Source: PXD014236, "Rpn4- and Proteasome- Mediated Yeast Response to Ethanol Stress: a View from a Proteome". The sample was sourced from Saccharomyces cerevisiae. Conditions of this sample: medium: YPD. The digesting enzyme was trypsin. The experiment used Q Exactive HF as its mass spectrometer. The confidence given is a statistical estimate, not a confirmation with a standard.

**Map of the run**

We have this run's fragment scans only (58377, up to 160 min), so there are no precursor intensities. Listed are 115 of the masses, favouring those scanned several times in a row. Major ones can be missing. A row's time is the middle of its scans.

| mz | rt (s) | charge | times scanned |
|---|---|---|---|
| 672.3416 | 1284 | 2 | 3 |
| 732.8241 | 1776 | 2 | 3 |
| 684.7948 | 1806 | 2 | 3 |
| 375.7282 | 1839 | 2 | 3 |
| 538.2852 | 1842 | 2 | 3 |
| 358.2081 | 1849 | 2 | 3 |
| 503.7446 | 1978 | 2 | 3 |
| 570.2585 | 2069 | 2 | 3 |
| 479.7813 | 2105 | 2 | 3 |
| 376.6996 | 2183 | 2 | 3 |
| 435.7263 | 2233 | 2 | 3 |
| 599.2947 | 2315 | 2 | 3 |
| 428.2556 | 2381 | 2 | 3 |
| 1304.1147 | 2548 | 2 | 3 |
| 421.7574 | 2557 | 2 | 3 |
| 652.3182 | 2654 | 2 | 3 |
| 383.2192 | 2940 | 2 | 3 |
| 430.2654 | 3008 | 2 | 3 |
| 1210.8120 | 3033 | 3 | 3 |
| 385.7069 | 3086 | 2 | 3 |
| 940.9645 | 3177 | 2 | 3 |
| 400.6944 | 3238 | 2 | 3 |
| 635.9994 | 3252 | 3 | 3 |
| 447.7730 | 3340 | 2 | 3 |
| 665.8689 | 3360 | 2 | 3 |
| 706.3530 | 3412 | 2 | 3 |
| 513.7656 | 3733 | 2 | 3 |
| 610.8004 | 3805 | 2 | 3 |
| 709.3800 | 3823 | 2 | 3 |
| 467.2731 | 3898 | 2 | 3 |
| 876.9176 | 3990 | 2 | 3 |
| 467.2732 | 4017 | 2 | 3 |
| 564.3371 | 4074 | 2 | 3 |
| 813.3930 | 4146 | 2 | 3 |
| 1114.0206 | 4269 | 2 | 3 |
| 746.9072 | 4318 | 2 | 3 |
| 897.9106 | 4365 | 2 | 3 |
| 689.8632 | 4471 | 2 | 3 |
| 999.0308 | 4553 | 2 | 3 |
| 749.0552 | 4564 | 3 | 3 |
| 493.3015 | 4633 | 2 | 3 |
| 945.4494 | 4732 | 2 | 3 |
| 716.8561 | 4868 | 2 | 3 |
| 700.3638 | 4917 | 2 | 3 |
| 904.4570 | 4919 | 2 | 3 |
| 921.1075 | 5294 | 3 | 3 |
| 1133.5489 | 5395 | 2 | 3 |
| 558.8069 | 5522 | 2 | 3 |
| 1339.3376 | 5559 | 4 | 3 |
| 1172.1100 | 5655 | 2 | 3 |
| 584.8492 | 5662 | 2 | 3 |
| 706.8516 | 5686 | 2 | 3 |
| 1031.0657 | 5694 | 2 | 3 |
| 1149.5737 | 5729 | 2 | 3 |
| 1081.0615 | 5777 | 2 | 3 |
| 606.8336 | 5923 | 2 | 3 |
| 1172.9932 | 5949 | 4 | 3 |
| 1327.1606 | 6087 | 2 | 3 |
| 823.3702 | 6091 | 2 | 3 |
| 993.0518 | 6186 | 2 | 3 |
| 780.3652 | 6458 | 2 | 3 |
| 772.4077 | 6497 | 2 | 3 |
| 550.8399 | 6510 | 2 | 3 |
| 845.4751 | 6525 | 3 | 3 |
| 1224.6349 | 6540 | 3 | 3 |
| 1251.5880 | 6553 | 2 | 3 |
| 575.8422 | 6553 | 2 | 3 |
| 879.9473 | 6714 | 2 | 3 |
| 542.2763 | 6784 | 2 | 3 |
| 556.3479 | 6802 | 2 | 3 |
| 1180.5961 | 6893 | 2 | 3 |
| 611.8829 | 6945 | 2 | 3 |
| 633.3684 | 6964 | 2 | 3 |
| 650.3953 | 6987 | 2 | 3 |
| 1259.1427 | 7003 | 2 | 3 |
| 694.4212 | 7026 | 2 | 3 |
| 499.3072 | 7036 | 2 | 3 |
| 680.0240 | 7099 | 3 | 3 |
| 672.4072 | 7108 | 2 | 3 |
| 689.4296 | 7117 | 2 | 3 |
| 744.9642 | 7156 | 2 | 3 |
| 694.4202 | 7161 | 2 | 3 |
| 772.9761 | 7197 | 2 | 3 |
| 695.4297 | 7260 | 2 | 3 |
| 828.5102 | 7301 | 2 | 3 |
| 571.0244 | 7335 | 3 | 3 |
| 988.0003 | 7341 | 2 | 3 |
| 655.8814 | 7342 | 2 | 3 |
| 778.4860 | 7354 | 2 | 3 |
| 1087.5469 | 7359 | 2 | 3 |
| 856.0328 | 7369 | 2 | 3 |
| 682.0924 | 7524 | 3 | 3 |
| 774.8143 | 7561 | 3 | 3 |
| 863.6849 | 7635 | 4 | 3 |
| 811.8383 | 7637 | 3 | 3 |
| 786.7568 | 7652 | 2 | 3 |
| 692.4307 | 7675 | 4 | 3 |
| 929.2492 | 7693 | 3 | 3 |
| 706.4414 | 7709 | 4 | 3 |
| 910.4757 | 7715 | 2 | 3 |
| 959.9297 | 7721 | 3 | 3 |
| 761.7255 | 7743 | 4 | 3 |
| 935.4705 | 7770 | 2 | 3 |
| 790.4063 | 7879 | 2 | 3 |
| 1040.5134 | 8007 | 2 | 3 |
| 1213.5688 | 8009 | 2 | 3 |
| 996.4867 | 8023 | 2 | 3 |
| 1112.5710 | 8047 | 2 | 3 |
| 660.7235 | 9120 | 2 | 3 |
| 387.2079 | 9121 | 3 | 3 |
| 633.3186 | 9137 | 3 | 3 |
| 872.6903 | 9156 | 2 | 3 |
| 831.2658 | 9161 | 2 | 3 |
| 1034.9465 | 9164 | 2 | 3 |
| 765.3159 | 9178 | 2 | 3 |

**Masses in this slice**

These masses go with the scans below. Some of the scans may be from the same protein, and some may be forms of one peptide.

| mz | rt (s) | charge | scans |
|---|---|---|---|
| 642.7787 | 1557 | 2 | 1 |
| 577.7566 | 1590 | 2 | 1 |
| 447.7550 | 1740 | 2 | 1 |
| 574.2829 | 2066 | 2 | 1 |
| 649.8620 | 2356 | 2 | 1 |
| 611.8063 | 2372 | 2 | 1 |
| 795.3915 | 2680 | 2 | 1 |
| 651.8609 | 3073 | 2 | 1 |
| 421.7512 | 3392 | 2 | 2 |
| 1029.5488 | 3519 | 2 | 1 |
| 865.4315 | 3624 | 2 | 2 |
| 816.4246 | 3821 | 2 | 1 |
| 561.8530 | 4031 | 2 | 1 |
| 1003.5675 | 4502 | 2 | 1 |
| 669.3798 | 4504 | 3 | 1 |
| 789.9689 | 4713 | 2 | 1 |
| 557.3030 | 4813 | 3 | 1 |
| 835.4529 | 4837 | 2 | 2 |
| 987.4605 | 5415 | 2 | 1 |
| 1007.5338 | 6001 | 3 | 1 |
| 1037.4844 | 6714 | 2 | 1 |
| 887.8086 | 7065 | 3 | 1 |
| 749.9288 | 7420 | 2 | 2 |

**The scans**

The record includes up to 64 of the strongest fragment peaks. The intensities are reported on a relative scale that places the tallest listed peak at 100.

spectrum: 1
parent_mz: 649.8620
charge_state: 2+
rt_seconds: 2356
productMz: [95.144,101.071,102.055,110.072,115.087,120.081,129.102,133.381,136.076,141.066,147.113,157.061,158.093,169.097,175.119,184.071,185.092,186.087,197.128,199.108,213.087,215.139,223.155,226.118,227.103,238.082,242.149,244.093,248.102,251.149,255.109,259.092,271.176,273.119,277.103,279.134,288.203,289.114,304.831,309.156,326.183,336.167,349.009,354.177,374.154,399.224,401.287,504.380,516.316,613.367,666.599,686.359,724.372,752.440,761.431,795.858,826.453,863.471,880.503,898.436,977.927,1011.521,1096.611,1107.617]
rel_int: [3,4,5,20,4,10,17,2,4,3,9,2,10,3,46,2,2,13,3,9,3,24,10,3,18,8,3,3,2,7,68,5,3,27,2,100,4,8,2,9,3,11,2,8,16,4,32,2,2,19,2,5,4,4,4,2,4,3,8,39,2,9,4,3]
Proposed peptide: SSGGLQRPDIIR
Estimated confidence: almost certain
Source protein: Importin subunit alpha (SRP1, Q02821)
Peak labels: [(101.071, "immonium Q"), (157.061, "b2-H2O"), (158.093, "y1-NH3"), (175.119, "y1"), (271.176, "y2-NH3"), (288.203, "y2"), (289.114, "b4"), (401.287, "y3"), (516.316, "y4"), (613.367, "y5"), (686.359, "b7"), (752.440, "y6-NH3"), (880.503, "y7-NH3"), (898.436, "b9"), (1011.521, "b10"), (1107.617, "y10-NH3")]

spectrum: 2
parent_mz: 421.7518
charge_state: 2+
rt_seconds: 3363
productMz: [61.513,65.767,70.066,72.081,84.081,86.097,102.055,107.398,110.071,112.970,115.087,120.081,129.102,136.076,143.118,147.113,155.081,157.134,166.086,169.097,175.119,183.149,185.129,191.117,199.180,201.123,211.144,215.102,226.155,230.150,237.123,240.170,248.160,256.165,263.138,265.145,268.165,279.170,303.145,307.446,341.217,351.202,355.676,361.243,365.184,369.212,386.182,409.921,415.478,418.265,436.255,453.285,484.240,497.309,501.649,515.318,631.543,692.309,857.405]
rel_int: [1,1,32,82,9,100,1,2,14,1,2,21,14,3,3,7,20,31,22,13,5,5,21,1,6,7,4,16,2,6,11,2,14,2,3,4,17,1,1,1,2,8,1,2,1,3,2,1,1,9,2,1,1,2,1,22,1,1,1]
Proposed peptide: VDLPGLTK
Estimated confidence: highly likely
Other possibilities: VDLPGITK, less likely
Source protein: Vacuolar protein sorting-associated protein 1 (VPS1, P21576) (or a close relative)
Peak labels, assuming the first: [(70.066, "immonium P"), (72.081, "immonium V"), (84.081, "immonium K-NH3"), (86.097, "immonium L/I"), (129.102, "y1-H2O"), (147.113, "y1"), (155.081, "internal PG"), (183.149, "internal LP-CO"), (201.123, "y4-NH3^2"), (211.144, "internal LP"), (215.102, "b2"), (230.150, "y2-H2O"), (248.160, "y2"), (268.165, "internal LPG"), (361.243, "y3"), (369.212, "internal PGLT"), (418.265, "y4"), (497.309, "y5-H2O"), (515.318, "y5")]

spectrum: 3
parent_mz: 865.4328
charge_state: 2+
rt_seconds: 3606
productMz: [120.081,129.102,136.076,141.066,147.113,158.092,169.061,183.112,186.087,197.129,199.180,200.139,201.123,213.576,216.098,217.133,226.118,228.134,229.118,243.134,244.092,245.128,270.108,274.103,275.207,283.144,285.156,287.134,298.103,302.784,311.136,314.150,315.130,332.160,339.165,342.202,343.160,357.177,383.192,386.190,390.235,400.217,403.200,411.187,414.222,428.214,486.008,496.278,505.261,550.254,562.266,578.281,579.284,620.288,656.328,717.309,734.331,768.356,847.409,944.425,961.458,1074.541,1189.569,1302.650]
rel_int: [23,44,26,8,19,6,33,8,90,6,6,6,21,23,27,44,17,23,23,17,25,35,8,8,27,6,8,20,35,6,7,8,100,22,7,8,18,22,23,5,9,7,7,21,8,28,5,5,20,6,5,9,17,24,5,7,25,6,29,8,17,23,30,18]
Proposed peptide: ANELIDLNINDDDKK
Estimated confidence: almost certain
Source protein: Vacuolar protein sorting-associated protein 1 (VPS1, P21576)
Peak labels: [(129.102, "y1-H2O"), (147.113, "y1"), (158.092, "a2"), (169.061, "b2-NH3"), (186.087, "b2"), (200.139, "internal LN-CO"), (201.123, "internal ID-CO"), (216.098, "internal NE-CO"), (228.134, "internal LN"), (229.118, "internal ID"), (243.134, "internal EL"), (244.092, "internal NE"), (275.207, "y2"), (287.134, "a3"), (298.103, "b3-NH3"), (315.130, "b3"), (339.165, "internal NEL-H2O"), (342.202, "internal LID"), (343.160, "internal DLN"), (357.177, "internal NEL"), (390.235, "y3"), (400.217, "a4"), (411.187, "b4-NH3"), (428.214, "b4"), (505.261, "y4"), (620.288, "y5"), (656.328, "b6"), (717.309, "y6-NH3"), (734.331, "y6"), (847.409, "y7"), (944.425, "y8-NH3"), (961.458, "y8"), (1074.541, "y9"), (1189.569, "y10"), (1302.650, "y11")]

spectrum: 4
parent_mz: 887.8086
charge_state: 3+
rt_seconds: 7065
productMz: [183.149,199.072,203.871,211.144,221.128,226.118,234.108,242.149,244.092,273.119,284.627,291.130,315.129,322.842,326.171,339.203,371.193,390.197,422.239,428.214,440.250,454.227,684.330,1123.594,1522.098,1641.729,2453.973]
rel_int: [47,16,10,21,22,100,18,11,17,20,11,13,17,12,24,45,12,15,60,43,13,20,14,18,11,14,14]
Proposed peptide: LQDALAPLGGGSQSPIDLPQITVVGSQ
Estimated confidence: about even
Source protein: Vacuolar protein sorting-associated protein 1 (VPS1, P21576), if the peptide is right
Peak labels: [(234.108, "y2"), (242.149, "b2"), (273.119, "y3-H2O"), (291.130, "y3"), (390.197, "y4"), (428.214, "b4")]

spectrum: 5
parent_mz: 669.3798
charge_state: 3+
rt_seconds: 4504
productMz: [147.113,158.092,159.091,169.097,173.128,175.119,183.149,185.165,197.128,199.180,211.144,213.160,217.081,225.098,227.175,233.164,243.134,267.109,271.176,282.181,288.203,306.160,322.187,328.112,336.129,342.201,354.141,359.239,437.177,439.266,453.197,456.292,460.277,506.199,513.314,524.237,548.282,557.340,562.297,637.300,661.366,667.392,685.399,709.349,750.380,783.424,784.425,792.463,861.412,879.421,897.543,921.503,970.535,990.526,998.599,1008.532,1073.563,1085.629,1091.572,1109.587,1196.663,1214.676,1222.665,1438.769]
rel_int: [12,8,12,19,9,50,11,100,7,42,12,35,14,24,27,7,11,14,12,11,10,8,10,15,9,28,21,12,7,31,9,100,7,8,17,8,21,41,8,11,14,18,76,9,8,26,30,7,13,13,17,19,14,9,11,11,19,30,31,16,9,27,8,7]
Proposed peptide: LVELLSHESTLVQTPALR
Estimated confidence: almost certain
Source protein: Importin subunit alpha (SRP1, Q02821)
Peak labels: [(158.092, "y1-NH3"), (169.097, "internal PA"), (175.119, "y1"), (185.165, "a2"), (199.180, "internal LL-CO"), (213.160, "b2"), (217.081, "internal ES"), (225.098, "internal SH"), (227.175, "internal LL"), (243.134, "internal EL"), (267.109, "internal HE"), (271.176, "y2-NH3"), (282.181, "internal PAL"), (288.203, "y2"), (336.129, "internal SHE-H2O"), (342.201, "b3"), (354.141, "internal SHE"), (359.239, "y3"), (439.266, "y4-NH3"), (456.292, "y4"), (557.340, "y5"), (661.366, "b12^2"), (667.392, "y6-H2O"), (685.399, "y6"), (792.463, "b7"), (897.543, "y8"), (921.503, "b8"), (990.526, "b9-H2O"), (998.599, "y9"), (1008.532, "b9"), (1085.629, "y10"), (1091.572, "b10-H2O"), (1109.587, "b10"), (1196.663, "y11-H2O"), (1214.676, "y11"), (1222.665, "b11"), (1438.769, "y13")]

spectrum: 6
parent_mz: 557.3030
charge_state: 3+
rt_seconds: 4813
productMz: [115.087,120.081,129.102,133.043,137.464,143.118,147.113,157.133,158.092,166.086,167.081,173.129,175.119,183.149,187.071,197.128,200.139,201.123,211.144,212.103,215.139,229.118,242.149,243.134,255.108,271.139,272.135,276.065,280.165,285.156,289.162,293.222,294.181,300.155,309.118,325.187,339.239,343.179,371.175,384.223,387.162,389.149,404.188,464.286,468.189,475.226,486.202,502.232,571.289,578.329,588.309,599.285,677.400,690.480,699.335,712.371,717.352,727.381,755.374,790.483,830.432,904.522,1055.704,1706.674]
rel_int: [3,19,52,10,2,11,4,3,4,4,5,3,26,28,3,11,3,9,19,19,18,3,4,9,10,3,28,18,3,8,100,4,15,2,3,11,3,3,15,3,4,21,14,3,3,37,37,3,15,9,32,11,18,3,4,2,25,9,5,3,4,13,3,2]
Proposed peptide: IKPLC[+57.0215]DLLEIADNR
Estimated confidence: almost certain
Source protein: Importin subunit alpha (SRP1, Q02821)
Peak labels: [(133.043, "immonium C(cam)"), (158.092, "y1-NH3"), (175.119, "y1"), (272.135, "y2-NH3"), (289.162, "y2"), (300.155, "internal IAD"), (339.239, "b3"), (371.175, "internal PLC[+57.0215]"), (387.162, "y3-NH3"), (389.149, "internal LC[+57.0215]D"), (404.188, "y3"), (475.226, "y4"), (486.202, "internal PLC[+57.0215]D"), (502.232, "internal LC[+57.0215]DL"), (588.309, "y5"), (599.285, "internal PLC[+57.0215]DL"), (699.335, "y6-H2O"), (712.371, "internal PLC[+57.0215]DLL"), (717.352, "y6"), (727.381, "b6"), (830.432, "y7")]

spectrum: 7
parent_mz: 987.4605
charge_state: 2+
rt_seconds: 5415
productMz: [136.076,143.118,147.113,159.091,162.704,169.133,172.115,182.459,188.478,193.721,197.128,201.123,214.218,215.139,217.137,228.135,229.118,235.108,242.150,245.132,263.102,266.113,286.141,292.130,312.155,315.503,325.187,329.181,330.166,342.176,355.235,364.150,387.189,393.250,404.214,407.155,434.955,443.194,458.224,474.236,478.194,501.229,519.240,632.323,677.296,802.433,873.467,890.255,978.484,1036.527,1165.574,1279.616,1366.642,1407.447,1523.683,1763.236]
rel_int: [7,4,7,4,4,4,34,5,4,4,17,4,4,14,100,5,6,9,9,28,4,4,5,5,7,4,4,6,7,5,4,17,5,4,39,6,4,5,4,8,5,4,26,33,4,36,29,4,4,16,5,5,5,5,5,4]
Proposed peptide: MITDFSNEYAGILDGEAK
Estimated confidence: almost certain
Source protein: Vacuolar protein sorting-associated protein 1 (VPS1, P21576)
Peak labels: [(136.076, "immonium Y"), (147.113, "y1"), (197.128, "internal IT-H2O"), (201.123, "y2-NH3"), (215.139, "internal IT"), (217.137, "a2"), (229.118, "internal LD"), (235.108, "internal FS"), (242.150, "internal AGI"), (245.132, "b2"), (263.102, "internal DF"), (286.141, "internal LDG"), (292.130, "internal YAG"), (329.181, "y3-H2O"), (330.166, "y3-NH3"), (355.235, "internal AGIL"), (364.150, "internal TDF"), (387.189, "y4-NH3"), (404.214, "y4"), (407.155, "internal NEY"), (443.194, "b4-H2O"), (478.194, "internal FSNE"), (501.229, "y5-H2O"), (519.240, "y5"), (632.323, "y6"), (677.296, "b6-H2O"), (802.433, "y8"), (873.467, "y9"), (1036.527, "y10"), (1165.574, "y11"), (1279.616, "y12"), (1366.642, "y13")]

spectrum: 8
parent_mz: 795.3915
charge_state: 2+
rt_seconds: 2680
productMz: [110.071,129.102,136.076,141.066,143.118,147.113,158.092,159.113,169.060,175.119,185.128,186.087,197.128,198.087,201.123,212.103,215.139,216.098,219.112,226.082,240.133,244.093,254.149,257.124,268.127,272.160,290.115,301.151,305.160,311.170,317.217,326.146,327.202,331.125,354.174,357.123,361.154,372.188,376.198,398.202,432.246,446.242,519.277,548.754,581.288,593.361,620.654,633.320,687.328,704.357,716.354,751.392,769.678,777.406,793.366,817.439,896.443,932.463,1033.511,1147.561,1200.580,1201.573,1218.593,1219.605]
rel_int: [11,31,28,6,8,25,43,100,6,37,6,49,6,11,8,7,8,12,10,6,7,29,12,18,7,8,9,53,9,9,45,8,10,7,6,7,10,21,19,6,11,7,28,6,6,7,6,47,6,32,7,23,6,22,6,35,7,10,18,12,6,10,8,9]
Proposed peptide: SVNAANTDLANSDGLK
Estimated confidence: almost certain
Source protein: Vacuolar protein sorting-associated protein 1 (VPS1, P21576)
Peak labels: [(129.102, "y1-H2O"), (147.113, "y1"), (158.092, "internal NA-CO"), (159.113, "a2"), (185.128, "internal LA"), (186.087, "internal NA"), (198.087, "internal NT-H2O"), (216.098, "internal NT"), (257.124, "internal NAA"), (301.151, "b3"), (317.217, "y3"), (331.125, "internal NTD"), (354.174, "b4-H2O"), (372.188, "b4"), (432.246, "y4"), (519.277, "y5"), (633.320, "y6"), (687.328, "y7-NH3"), (704.357, "y7"), (817.439, "y8"), (932.463, "y9"), (1033.511, "y10"), (1147.561, "y11"), (1200.580, "y12-H2O"), (1201.573, "y12-NH3"), (1218.593, "y12"), (1219.605, "y12+i")]

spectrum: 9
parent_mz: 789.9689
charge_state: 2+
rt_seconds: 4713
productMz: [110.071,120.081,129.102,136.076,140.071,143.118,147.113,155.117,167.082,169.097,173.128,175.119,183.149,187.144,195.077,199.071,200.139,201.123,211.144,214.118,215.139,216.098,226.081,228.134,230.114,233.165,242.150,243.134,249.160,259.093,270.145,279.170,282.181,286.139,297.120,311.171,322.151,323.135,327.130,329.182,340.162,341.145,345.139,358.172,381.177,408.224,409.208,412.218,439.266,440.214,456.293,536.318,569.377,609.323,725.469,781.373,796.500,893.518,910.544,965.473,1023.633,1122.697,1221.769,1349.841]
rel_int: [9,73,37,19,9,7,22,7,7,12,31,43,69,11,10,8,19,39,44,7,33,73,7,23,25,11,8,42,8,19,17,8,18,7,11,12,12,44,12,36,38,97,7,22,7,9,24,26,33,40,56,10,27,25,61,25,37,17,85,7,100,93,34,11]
Proposed peptide: QTQVVINAGVLPALR
Estimated confidence: almost certain
Source protein: Importin subunit alpha (SRP1, Q02821)
Peak labels: [(169.097, "internal PA"), (175.119, "y1"), (183.149, "internal LP-CO"), (200.139, "internal QV-CO"), (211.144, "internal LP"), (228.134, "internal QV"), (230.114, "b2"), (282.181, "internal LPA"), (311.171, "internal TQV-H2O"), (329.182, "internal TQV"), (340.162, "b3-H2O"), (341.145, "b3-NH3"), (358.172, "b3"), (439.266, "y4-NH3"), (440.214, "b4-NH3"), (456.293, "y4"), (569.377, "y5"), (725.469, "y7"), (796.500, "y8"), (893.518, "y9-NH3"), (910.544, "y9"), (1023.633, "y10"), (1122.697, "y11"), (1221.769, "y12")]

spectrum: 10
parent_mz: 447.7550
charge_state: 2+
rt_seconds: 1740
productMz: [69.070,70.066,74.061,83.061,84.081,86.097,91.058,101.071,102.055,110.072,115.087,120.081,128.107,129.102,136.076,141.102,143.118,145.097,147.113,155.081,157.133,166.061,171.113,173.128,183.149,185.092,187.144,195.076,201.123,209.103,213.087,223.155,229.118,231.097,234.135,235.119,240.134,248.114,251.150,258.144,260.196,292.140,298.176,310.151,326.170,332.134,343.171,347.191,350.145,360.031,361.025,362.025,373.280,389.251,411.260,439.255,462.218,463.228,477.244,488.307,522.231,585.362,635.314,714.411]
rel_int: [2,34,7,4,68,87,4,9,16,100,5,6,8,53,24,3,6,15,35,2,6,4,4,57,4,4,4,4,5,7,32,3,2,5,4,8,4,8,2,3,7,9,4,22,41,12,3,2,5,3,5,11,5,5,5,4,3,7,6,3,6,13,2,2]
Proposed peptide: TAHPDLLK
Estimated confidence: almost certain
Source protein: Vacuolar protein sorting-associated protein 1 (VPS1, P21576)
Peak labels: [(70.066, "immonium P"), (74.061, "a1"), (84.081, "immonium K-NH3"), (86.097, "immonium L/I"), (110.072, "immonium H"), (129.102, "y1-H2O"), (145.097, "a2"), (147.113, "y1"), (155.081, "b2-H2O"), (185.092, "internal PD-CO"), (201.123, "internal DL-CO"), (209.103, "internal AH"), (213.087, "internal PD"), (229.118, "internal DL"), (235.119, "internal HP"), (260.196, "y2"), (292.140, "b3-H2O"), (310.151, "b3"), (326.170, "internal PDL"), (350.145, "internal HPD"), (373.280, "y3"), (439.255, "internal PDLL"), (463.228, "internal HPDL"), (488.307, "y4"), (522.231, "b5"), (585.362, "y5"), (635.314, "b6")]

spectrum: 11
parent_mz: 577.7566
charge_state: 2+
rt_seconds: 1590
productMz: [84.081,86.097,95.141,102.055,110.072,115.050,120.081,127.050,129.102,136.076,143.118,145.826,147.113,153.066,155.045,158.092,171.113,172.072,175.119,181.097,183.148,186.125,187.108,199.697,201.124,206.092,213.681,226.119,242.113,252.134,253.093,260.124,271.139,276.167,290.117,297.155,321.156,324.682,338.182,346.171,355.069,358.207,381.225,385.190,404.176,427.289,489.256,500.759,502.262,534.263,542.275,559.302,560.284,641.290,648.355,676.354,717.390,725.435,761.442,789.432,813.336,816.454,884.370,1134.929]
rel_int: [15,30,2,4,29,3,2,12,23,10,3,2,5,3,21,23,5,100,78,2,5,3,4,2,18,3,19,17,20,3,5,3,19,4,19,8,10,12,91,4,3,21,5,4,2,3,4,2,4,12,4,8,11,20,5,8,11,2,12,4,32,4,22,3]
Proposed peptide: GNVAGDSTDYR
Estimated confidence: almost certain
Source protein: Importin subunit alpha (SRP1, Q02821)
Peak labels: [(136.076, "immonium Y"), (143.118, "internal VA-CO"), (155.045, "b2-NH3"), (158.092, "y1-NH3"), (171.113, "internal VA"), (172.072, "b2"), (175.119, "y1"), (271.139, "b3"), (321.156, "y2-NH3"), (338.182, "y2"), (641.290, "y5"), (813.336, "y7"), (884.370, "y8")]

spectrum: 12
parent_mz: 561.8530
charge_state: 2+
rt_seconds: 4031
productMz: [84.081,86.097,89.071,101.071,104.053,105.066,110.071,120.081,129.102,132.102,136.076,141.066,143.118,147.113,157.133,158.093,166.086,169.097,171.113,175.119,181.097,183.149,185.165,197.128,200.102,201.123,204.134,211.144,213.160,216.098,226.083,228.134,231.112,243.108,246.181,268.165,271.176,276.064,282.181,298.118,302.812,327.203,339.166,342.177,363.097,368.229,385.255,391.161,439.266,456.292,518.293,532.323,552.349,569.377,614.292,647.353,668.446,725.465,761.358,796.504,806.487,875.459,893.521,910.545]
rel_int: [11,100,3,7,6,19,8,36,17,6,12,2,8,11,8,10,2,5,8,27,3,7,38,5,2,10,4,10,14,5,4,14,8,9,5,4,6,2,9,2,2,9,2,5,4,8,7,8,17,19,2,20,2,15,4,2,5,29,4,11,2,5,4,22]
Compared with scan 9, the neutral mass is about 456.23 Da lighter. Shared peaks include that scan's y1, y4, y5, y7, y8 and y9.
Proposed peptide: VINAGVLPALR
Estimated confidence: almost certain
Source protein: Importin subunit alpha (SRP1, Q02821)
Peak labels: [(86.097, "immonium L/I"), (158.093, "y1-NH3"), (169.097, "internal PA"), (175.119, "y1"), (183.149, "internal LP-CO"), (185.165, "a2"), (211.144, "internal LP"), (213.160, "b2"), (228.134, "internal IN"), (243.108, "internal NAG"), (271.176, "y2-NH3"), (282.181, "internal LPA"), (327.203, "b3"), (342.177, "internal NAGV"), (439.266, "y4-NH3"), (456.292, "y4"), (552.349, "y5-NH3"), (569.377, "y5"), (668.446, "y6"), (725.465, "y7"), (796.504, "y8"), (893.521, "y9-NH3"), (910.545, "y9")]

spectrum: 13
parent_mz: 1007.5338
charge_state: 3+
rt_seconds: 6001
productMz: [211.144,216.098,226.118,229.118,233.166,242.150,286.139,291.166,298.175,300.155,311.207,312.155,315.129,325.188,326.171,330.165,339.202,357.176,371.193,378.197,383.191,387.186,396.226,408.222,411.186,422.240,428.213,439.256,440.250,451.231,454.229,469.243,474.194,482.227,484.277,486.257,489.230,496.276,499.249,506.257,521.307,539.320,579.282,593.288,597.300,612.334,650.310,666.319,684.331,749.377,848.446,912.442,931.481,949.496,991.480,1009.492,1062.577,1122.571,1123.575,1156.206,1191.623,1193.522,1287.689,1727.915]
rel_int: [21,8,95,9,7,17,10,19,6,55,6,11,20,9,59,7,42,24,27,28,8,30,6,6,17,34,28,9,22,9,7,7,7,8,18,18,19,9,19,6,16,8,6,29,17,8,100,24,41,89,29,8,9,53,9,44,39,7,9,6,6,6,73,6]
Proposed peptide: LQDALAPLGGGSQSPIDLPQITVVGSQSSGK
Estimated confidence: highly likely
Source protein: Vacuolar protein sorting-associated protein 1 (VPS1, P21576)
Peak labels: [(211.144, "internal PL"), (216.098, "internal SQ"), (226.118, "internal PQ"), (229.118, "internal ID"), (242.150, "b2"), (291.166, "y3"), (298.175, "internal SPI"), (300.155, "internal DAL"), (315.129, "internal QDA"), (325.188, "internal PLGG"), (326.171, "internal PID"), (339.202, "internal LPQ"), (357.176, "b3"), (371.193, "internal DALA"), (378.197, "y4"), (411.186, "b4-NH3"), (428.213, "b4"), (439.256, "internal PIDL"), (440.250, "internal PQIT"), (454.229, "internal DLPQ"), (469.243, "internal PLGGGS"), (489.230, "y5-NH3"), (506.257, "y5"), (539.320, "internal PQITV"), (593.288, "y6"), (612.334, "b6"), (650.310, "y7"), (749.377, "y8"), (848.446, "y9"), (931.481, "y10-H2O"), (949.496, "y10"), (1062.577, "y11"), (1287.689, "y13")]

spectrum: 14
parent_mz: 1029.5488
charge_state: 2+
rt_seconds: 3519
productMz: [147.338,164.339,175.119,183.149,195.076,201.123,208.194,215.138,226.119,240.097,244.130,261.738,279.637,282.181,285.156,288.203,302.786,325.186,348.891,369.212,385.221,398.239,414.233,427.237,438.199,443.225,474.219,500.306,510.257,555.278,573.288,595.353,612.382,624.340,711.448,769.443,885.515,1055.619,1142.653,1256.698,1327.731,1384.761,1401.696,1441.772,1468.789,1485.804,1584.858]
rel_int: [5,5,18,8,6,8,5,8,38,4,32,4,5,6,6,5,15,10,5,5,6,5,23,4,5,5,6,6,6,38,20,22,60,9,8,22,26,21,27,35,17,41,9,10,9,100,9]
Proposed peptide: ETDKVTGANSGISSVPINLR
Estimated confidence: highly likely
Source protein: Vacuolar protein sorting-associated protein 1 (VPS1, P21576)
Peak labels: [(175.119, "y1"), (201.123, "internal VT"), (244.130, "internal DK"), (288.203, "y2"), (325.186, "internal PIN"), (385.221, "y3-NH3"), (474.219, "b4"), (555.278, "b5-H2O"), (573.288, "b5"), (595.353, "y5-NH3"), (612.382, "y5"), (711.448, "y6"), (885.515, "y8"), (1055.619, "y10"), (1142.653, "y11"), (1256.698, "y12"), (1327.731, "y13"), (1384.761, "y14"), (1485.804, "y15"), (1584.858, "y16")]

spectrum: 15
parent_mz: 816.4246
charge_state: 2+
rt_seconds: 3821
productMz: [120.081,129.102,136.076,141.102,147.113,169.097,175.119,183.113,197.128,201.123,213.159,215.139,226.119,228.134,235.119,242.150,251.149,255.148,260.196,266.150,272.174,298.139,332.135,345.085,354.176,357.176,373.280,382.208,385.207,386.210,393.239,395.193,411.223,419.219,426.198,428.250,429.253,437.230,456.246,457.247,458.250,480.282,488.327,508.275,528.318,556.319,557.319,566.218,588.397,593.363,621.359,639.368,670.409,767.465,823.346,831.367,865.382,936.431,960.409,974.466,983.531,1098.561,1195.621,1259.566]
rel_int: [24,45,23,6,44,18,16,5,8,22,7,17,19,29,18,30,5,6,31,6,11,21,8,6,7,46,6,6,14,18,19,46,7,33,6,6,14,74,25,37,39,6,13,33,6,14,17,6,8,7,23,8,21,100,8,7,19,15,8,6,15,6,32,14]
Proposed peptide: WLHPDSEPPAELLK
Estimated confidence: almost certain
Source protein: 20S rRNA accumulation protein 4 (TSR4, P25040)
Peak labels: [(129.102, "y1-H2O"), (147.113, "y1"), (260.196, "y2"), (266.150, "internal PPA"), (272.174, "a2"), (298.139, "internal PAE"), (373.280, "y3"), (395.193, "internal EPPA"), (411.223, "internal PAEL"), (419.219, "b3-H2O"), (437.230, "b3"), (508.275, "internal PPAEL"), (621.359, "internal PPAELL"), (670.409, "y6"), (767.465, "y7"), (865.382, "b7"), (983.531, "y9"), (1098.561, "y10"), (1195.621, "y11"), (1259.566, "b11")]

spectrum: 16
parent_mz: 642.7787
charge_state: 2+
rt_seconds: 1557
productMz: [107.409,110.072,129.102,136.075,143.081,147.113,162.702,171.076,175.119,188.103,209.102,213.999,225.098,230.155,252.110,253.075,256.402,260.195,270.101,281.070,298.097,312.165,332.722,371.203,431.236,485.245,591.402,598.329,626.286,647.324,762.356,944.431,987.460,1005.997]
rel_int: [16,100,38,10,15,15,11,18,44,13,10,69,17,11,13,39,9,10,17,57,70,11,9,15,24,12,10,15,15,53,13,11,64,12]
Proposed peptide: C[+57.0215]HPQDFGNPGR
Estimated confidence: more likely than not
Source protein: Signal recognition particle subunit SEC65 (SEC65, P29478), if the peptide is right
Peak labels: [(110.072, "immonium H"), (175.119, "y1"), (270.101, "a2"), (298.097, "b2"), (312.165, "y3-NH3"), (647.324, "y6"), (762.356, "y7"), (987.460, "y9")]

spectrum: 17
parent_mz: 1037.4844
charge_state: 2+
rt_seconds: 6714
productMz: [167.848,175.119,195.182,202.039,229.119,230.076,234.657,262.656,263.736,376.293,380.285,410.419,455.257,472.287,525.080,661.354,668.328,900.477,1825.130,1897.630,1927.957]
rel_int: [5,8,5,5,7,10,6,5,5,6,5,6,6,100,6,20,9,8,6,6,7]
Proposed peptide: NDIDDLDMELAELDPSLR
Estimated confidence: about even
Source protein: Signal recognition particle subunit SEC65 (SEC65, P29478), if the peptide is right
Peak labels: [(175.119, "y1"), (229.119, "internal DI"), (230.076, "b2"), (455.257, "y4-NH3"), (472.287, "y4"), (900.477, "y8")]

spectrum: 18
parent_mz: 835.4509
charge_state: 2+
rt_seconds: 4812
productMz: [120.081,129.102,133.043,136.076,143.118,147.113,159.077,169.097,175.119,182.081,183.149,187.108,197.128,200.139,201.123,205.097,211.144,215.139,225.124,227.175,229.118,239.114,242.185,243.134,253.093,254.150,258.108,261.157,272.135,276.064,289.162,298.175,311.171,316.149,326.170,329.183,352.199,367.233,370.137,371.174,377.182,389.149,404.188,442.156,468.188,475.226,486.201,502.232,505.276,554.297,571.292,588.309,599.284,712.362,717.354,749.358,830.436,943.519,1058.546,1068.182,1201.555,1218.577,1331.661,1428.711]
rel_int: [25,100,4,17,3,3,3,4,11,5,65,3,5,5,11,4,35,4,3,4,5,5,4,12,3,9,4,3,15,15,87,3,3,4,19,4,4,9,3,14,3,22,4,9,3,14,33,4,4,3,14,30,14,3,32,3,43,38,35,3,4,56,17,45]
Same neutral mass as scan 6, at another charge and at about the same time. Shared peaks include that scan's y1, y2, y3, y4, y5, y6 and y7.
Proposed peptide: IKPLC[+57.0215]DLLEIADNR
Estimated confidence: almost certain
Source protein: Importin subunit alpha (SRP1, Q02821)
Peak labels: [(133.043, "immonium C(cam)"), (175.119, "y1"), (183.149, "internal PL-CO"), (201.123, "internal DL-CO"), (211.144, "internal PL"), (215.139, "internal LE-CO"), (225.124, "internal LE-H2O"), (227.175, "internal LL"), (229.118, "internal DL"), (242.185, "b2"), (243.134, "internal LE"), (272.135, "y2-NH3"), (276.064, "internal C[+57.0215]D"), (289.162, "y2"), (371.174, "internal PLC[+57.0215]"), (389.149, "internal LC[+57.0215]D"), (404.188, "y3"), (475.226, "y4"), (486.201, "internal PLC[+57.0215]D"), (502.232, "internal LC[+57.0215]DL"), (588.309, "y5"), (599.284, "internal PLC[+57.0215]DL"), (717.354, "y6"), (830.436, "y7"), (943.519, "y8"), (1058.546, "y9"), (1201.555, "y10-NH3"), (1218.577, "y10"), (1331.661, "y11"), (1428.711, "y12")]

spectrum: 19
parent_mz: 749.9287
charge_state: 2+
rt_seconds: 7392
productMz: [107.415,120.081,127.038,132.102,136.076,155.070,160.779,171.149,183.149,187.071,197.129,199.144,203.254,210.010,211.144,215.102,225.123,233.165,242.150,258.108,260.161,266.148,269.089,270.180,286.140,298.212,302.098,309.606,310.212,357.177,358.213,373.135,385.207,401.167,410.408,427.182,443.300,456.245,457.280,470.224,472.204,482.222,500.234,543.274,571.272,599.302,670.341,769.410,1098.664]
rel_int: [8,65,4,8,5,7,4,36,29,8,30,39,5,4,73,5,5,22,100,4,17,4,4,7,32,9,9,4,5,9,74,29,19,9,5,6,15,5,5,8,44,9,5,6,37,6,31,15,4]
Proposed peptide: VVVDADAVPLFIQL
Estimated confidence: almost certain
Source protein: Importin subunit alpha (SRP1, Q02821)
Peak labels: [(120.081, "immonium F"), (132.102, "y1"), (171.149, "a2"), (199.144, "b2"), (242.150, "y2-H2O"), (258.108, "internal ADA"), (260.161, "y2"), (286.140, "internal VDA"), (298.212, "b3"), (302.098, "internal DAD"), (310.212, "internal VPL"), (357.177, "internal ADAV"), (358.213, "internal PLF"), (373.135, "internal DADA"), (385.207, "internal VVDA"), (401.167, "internal VDAD"), (457.280, "internal VPLF"), (599.302, "b6"), (670.341, "b7"), (769.410, "b8")]

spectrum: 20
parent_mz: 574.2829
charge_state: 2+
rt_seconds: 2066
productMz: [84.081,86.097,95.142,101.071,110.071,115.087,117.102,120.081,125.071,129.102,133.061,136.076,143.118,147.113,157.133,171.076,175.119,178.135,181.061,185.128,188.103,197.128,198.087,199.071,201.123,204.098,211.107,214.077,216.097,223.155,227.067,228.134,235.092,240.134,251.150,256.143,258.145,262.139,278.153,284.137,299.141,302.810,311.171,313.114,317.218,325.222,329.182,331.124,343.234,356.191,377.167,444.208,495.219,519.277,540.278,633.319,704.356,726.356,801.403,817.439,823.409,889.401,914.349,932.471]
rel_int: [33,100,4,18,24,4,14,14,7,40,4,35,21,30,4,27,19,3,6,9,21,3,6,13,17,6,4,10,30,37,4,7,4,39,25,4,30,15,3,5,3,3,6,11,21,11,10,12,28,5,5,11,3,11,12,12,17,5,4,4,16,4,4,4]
Compared with scan 8, this peptide measures about 442.22 Da lighter. The peaks in common include that scan's y1, y3, y5, y6, y7, y8 and y9.
Proposed peptide: NTDLANSDGLK
Estimated confidence: almost certain
Source protein: Vacuolar protein sorting-associated protein 1 (VPS1, P21576)
Peak labels: [(84.081, "immonium K-NH3"), (86.097, "immonium L/I"), (129.102, "y1-H2O"), (147.113, "y1"), (188.103, "a2"), (198.087, "b2-H2O"), (199.071, "b2-NH3"), (216.097, "b2"), (313.114, "b3-H2O"), (317.218, "y3"), (331.124, "b3"), (444.208, "b4"), (519.277, "y5"), (633.319, "y6"), (704.356, "y7"), (817.439, "y8"), (932.471, "y9")]

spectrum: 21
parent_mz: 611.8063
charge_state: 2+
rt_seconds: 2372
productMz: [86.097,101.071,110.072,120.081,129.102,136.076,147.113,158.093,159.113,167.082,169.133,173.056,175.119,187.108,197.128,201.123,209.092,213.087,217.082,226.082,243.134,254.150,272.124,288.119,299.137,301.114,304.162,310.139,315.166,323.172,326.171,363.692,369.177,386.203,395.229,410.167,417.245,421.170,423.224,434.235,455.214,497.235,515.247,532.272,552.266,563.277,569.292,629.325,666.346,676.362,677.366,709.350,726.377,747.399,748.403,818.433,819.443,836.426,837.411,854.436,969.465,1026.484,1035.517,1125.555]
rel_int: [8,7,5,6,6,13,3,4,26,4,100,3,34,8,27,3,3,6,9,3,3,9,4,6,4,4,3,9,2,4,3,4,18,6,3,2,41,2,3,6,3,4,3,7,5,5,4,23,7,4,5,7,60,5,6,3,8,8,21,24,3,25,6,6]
Proposed peptide: PVGDQPPDIER
Estimated confidence: almost certain
Source protein: Vacuolar protein sorting-associated protein 1 (VPS1, P21576)
Peak labels: [(86.097, "immonium L/I"), (101.071, "immonium Q"), (158.093, "y1-NH3"), (169.133, "a2"), (173.056, "internal GD"), (175.119, "y1"), (197.128, "b2"), (213.087, "internal PD"), (243.134, "internal IE"), (254.150, "b3"), (272.124, "internal VGD"), (301.114, "internal GDQ"), (304.162, "y2"), (310.139, "internal PPD"), (315.166, "y5^2"), (323.172, "internal QPP"), (326.171, "internal PDI"), (363.692, "y6^2"), (369.177, "b4"), (417.245, "y3"), (423.224, "internal PPDI"), (455.214, "internal PDIE"), (497.235, "b5"), (515.247, "y4-NH3"), (532.272, "y4"), (552.266, "internal PPDIE"), (563.277, "y10^2"), (629.325, "y5"), (709.350, "y6-NH3"), (726.377, "y6"), (836.426, "y7-H2O"), (837.411, "y7-NH3"), (854.436, "y7"), (969.465, "y8"), (1026.484, "y9"), (1125.555, "y10")]

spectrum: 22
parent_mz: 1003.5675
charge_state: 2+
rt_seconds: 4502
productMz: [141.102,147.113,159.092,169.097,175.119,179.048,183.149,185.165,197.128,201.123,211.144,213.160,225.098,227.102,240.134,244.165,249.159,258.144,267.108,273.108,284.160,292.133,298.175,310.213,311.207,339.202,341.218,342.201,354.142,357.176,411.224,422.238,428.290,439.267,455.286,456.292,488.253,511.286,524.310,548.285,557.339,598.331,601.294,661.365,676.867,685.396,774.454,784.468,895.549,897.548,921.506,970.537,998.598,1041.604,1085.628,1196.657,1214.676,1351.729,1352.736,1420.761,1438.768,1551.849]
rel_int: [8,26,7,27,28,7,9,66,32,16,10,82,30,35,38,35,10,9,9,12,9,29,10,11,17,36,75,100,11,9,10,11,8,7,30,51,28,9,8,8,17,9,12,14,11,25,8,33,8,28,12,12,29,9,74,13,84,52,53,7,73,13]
The same neutral mass as scan 5, in a different charge state and at about the same time. The peaks in common include that scan's y4, y5, y6, y8, y9, y10, y11 and y13.
Proposed peptide: LVELLSHESTLVQTPALR
Estimated confidence: almost certain
Source protein: Importin subunit alpha (SRP1, Q02821)
Peak labels: [(141.102, "internal PA-CO"), (169.097, "internal PA"), (175.119, "y1"), (185.165, "a2"), (201.123, "internal LS"), (213.160, "b2"), (225.098, "internal SH"), (267.108, "internal HE"), (341.218, "internal LVQ"), (342.201, "b3"), (354.142, "internal SHE"), (439.267, "y4-NH3"), (455.286, "b4"), (456.292, "y4"), (557.339, "y5"), (661.365, "b12^2"), (685.396, "y6"), (774.454, "b7-H2O"), (784.468, "y7"), (897.548, "y8"), (921.506, "b8"), (998.598, "y9"), (1085.628, "y10"), (1196.657, "y11-H2O"), (1214.676, "y11"), (1351.729, "y12"), (1352.736, "y12+i"), (1420.761, "y13-H2O"), (1438.768, "y13"), (1551.849, "y14")]

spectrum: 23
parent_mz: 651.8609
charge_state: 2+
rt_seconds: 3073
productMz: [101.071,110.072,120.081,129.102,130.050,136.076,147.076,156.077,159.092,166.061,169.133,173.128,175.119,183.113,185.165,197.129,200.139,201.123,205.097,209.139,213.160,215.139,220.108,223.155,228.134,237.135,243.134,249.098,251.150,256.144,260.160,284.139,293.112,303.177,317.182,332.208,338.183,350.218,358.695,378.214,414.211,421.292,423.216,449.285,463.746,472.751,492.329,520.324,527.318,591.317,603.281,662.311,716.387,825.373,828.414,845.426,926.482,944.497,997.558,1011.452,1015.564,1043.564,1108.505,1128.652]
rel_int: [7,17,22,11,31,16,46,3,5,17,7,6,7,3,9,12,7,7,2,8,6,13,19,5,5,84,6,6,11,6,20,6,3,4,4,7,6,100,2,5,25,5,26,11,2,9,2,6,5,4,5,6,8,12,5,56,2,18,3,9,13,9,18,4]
Proposed peptide: EHRPPIDVVIQ
Estimated confidence: almost certain
Source protein: Importin subunit alpha (SRP1, Q02821)
Peak labels: [(101.071, "immonium Q"), (110.072, "immonium H"), (130.050, "y1-NH3"), (147.076, "y1"), (243.134, "y2-NH3"), (249.098, "b2-H2O"), (260.160, "y2"), (414.211, "b7-H2O^2"), (463.746, "b8-H2O^2"), (472.751, "b8^2"), (845.426, "b7"), (926.482, "b8-H2O"), (944.497, "b8"), (1015.564, "a9"), (1043.564, "b9")]

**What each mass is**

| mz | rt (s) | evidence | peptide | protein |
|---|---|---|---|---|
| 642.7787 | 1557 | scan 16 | C[+57.0215]HPQDFGNPGR (uncertain) | SEC65, if the peptide is right |
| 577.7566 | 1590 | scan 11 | GNVAGDSTDYR | SRP1 |
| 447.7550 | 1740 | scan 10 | TAHPDLLK | VPS1 |
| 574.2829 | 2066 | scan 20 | NTDLANSDGLK | VPS1 |
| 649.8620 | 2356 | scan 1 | SSGGLQRPDIIR | SRP1 |
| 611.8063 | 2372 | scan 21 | PVGDQPPDIER | VPS1 |
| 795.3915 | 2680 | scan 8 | SVNAANTDLANSDGLK | VPS1 |
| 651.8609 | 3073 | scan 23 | EHRPPIDVVIQ | SRP1 |
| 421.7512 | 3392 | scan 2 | VDLPGLTK | VPS1 (or a close relative) |
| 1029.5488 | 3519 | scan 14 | ETDKVTGANSGISSVPINLR | VPS1 |
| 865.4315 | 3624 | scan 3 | ANELIDLNINDDDKK | VPS1 |
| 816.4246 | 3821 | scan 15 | WLHPDSEPPAELLK | TSR4 |
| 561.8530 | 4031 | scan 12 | VINAGVLPALR | SRP1 |
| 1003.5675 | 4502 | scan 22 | LVELLSHESTLVQTPALR | SRP1 |
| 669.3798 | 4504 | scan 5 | LVELLSHESTLVQTPALR | SRP1 |
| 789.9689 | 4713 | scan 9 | QTQVVINAGVLPALR | SRP1 |
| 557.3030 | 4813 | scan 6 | IKPLC[+57.0215]DLLEIADNR | SRP1 |
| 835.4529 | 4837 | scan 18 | IKPLC[+57.0215]DLLEIADNR | SRP1 |
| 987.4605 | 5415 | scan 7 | MITDFSNEYAGILDGEAK | VPS1 |
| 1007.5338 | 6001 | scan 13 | LQDALAPLGGGSQSPIDLPQITVVGSQSSGK | VPS1 |
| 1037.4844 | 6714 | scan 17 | NDIDDLDMELAELDPSLR (uncertain) | SEC65, if the peptide is right |
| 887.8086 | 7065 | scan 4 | LQDALAPLGGGSQSPIDLPQITVVGSQ (uncertain) | VPS1, if the peptide is right |
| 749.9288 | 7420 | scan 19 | VVVDADAVPLFIQL | SRP1 |

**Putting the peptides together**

- Scans 1, 5, 6, 9, 11, 12, 18, 19, 22 and 23: 8 peptides of Importin subunit alpha (SRP1, Q02821). These scans cover residues 118-128, 168-181, 198-208, 304-321, 333-347, 411-422 and 430-443 of its 542 residues.
- Scans 2, 3, 7, 8, 10, 13, 14, 20 and 21: 9 peptides of Vacuolar protein sorting-associated protein 1 (VPS1, P21576). These scans cover residues 12-42, 88-102, 146-165, 177-184, 186-196, 215-230, 371-388 and 529-536 of its 704 residues. 1 of the peptides could also come from a close relative. Scan 4 may belong here too.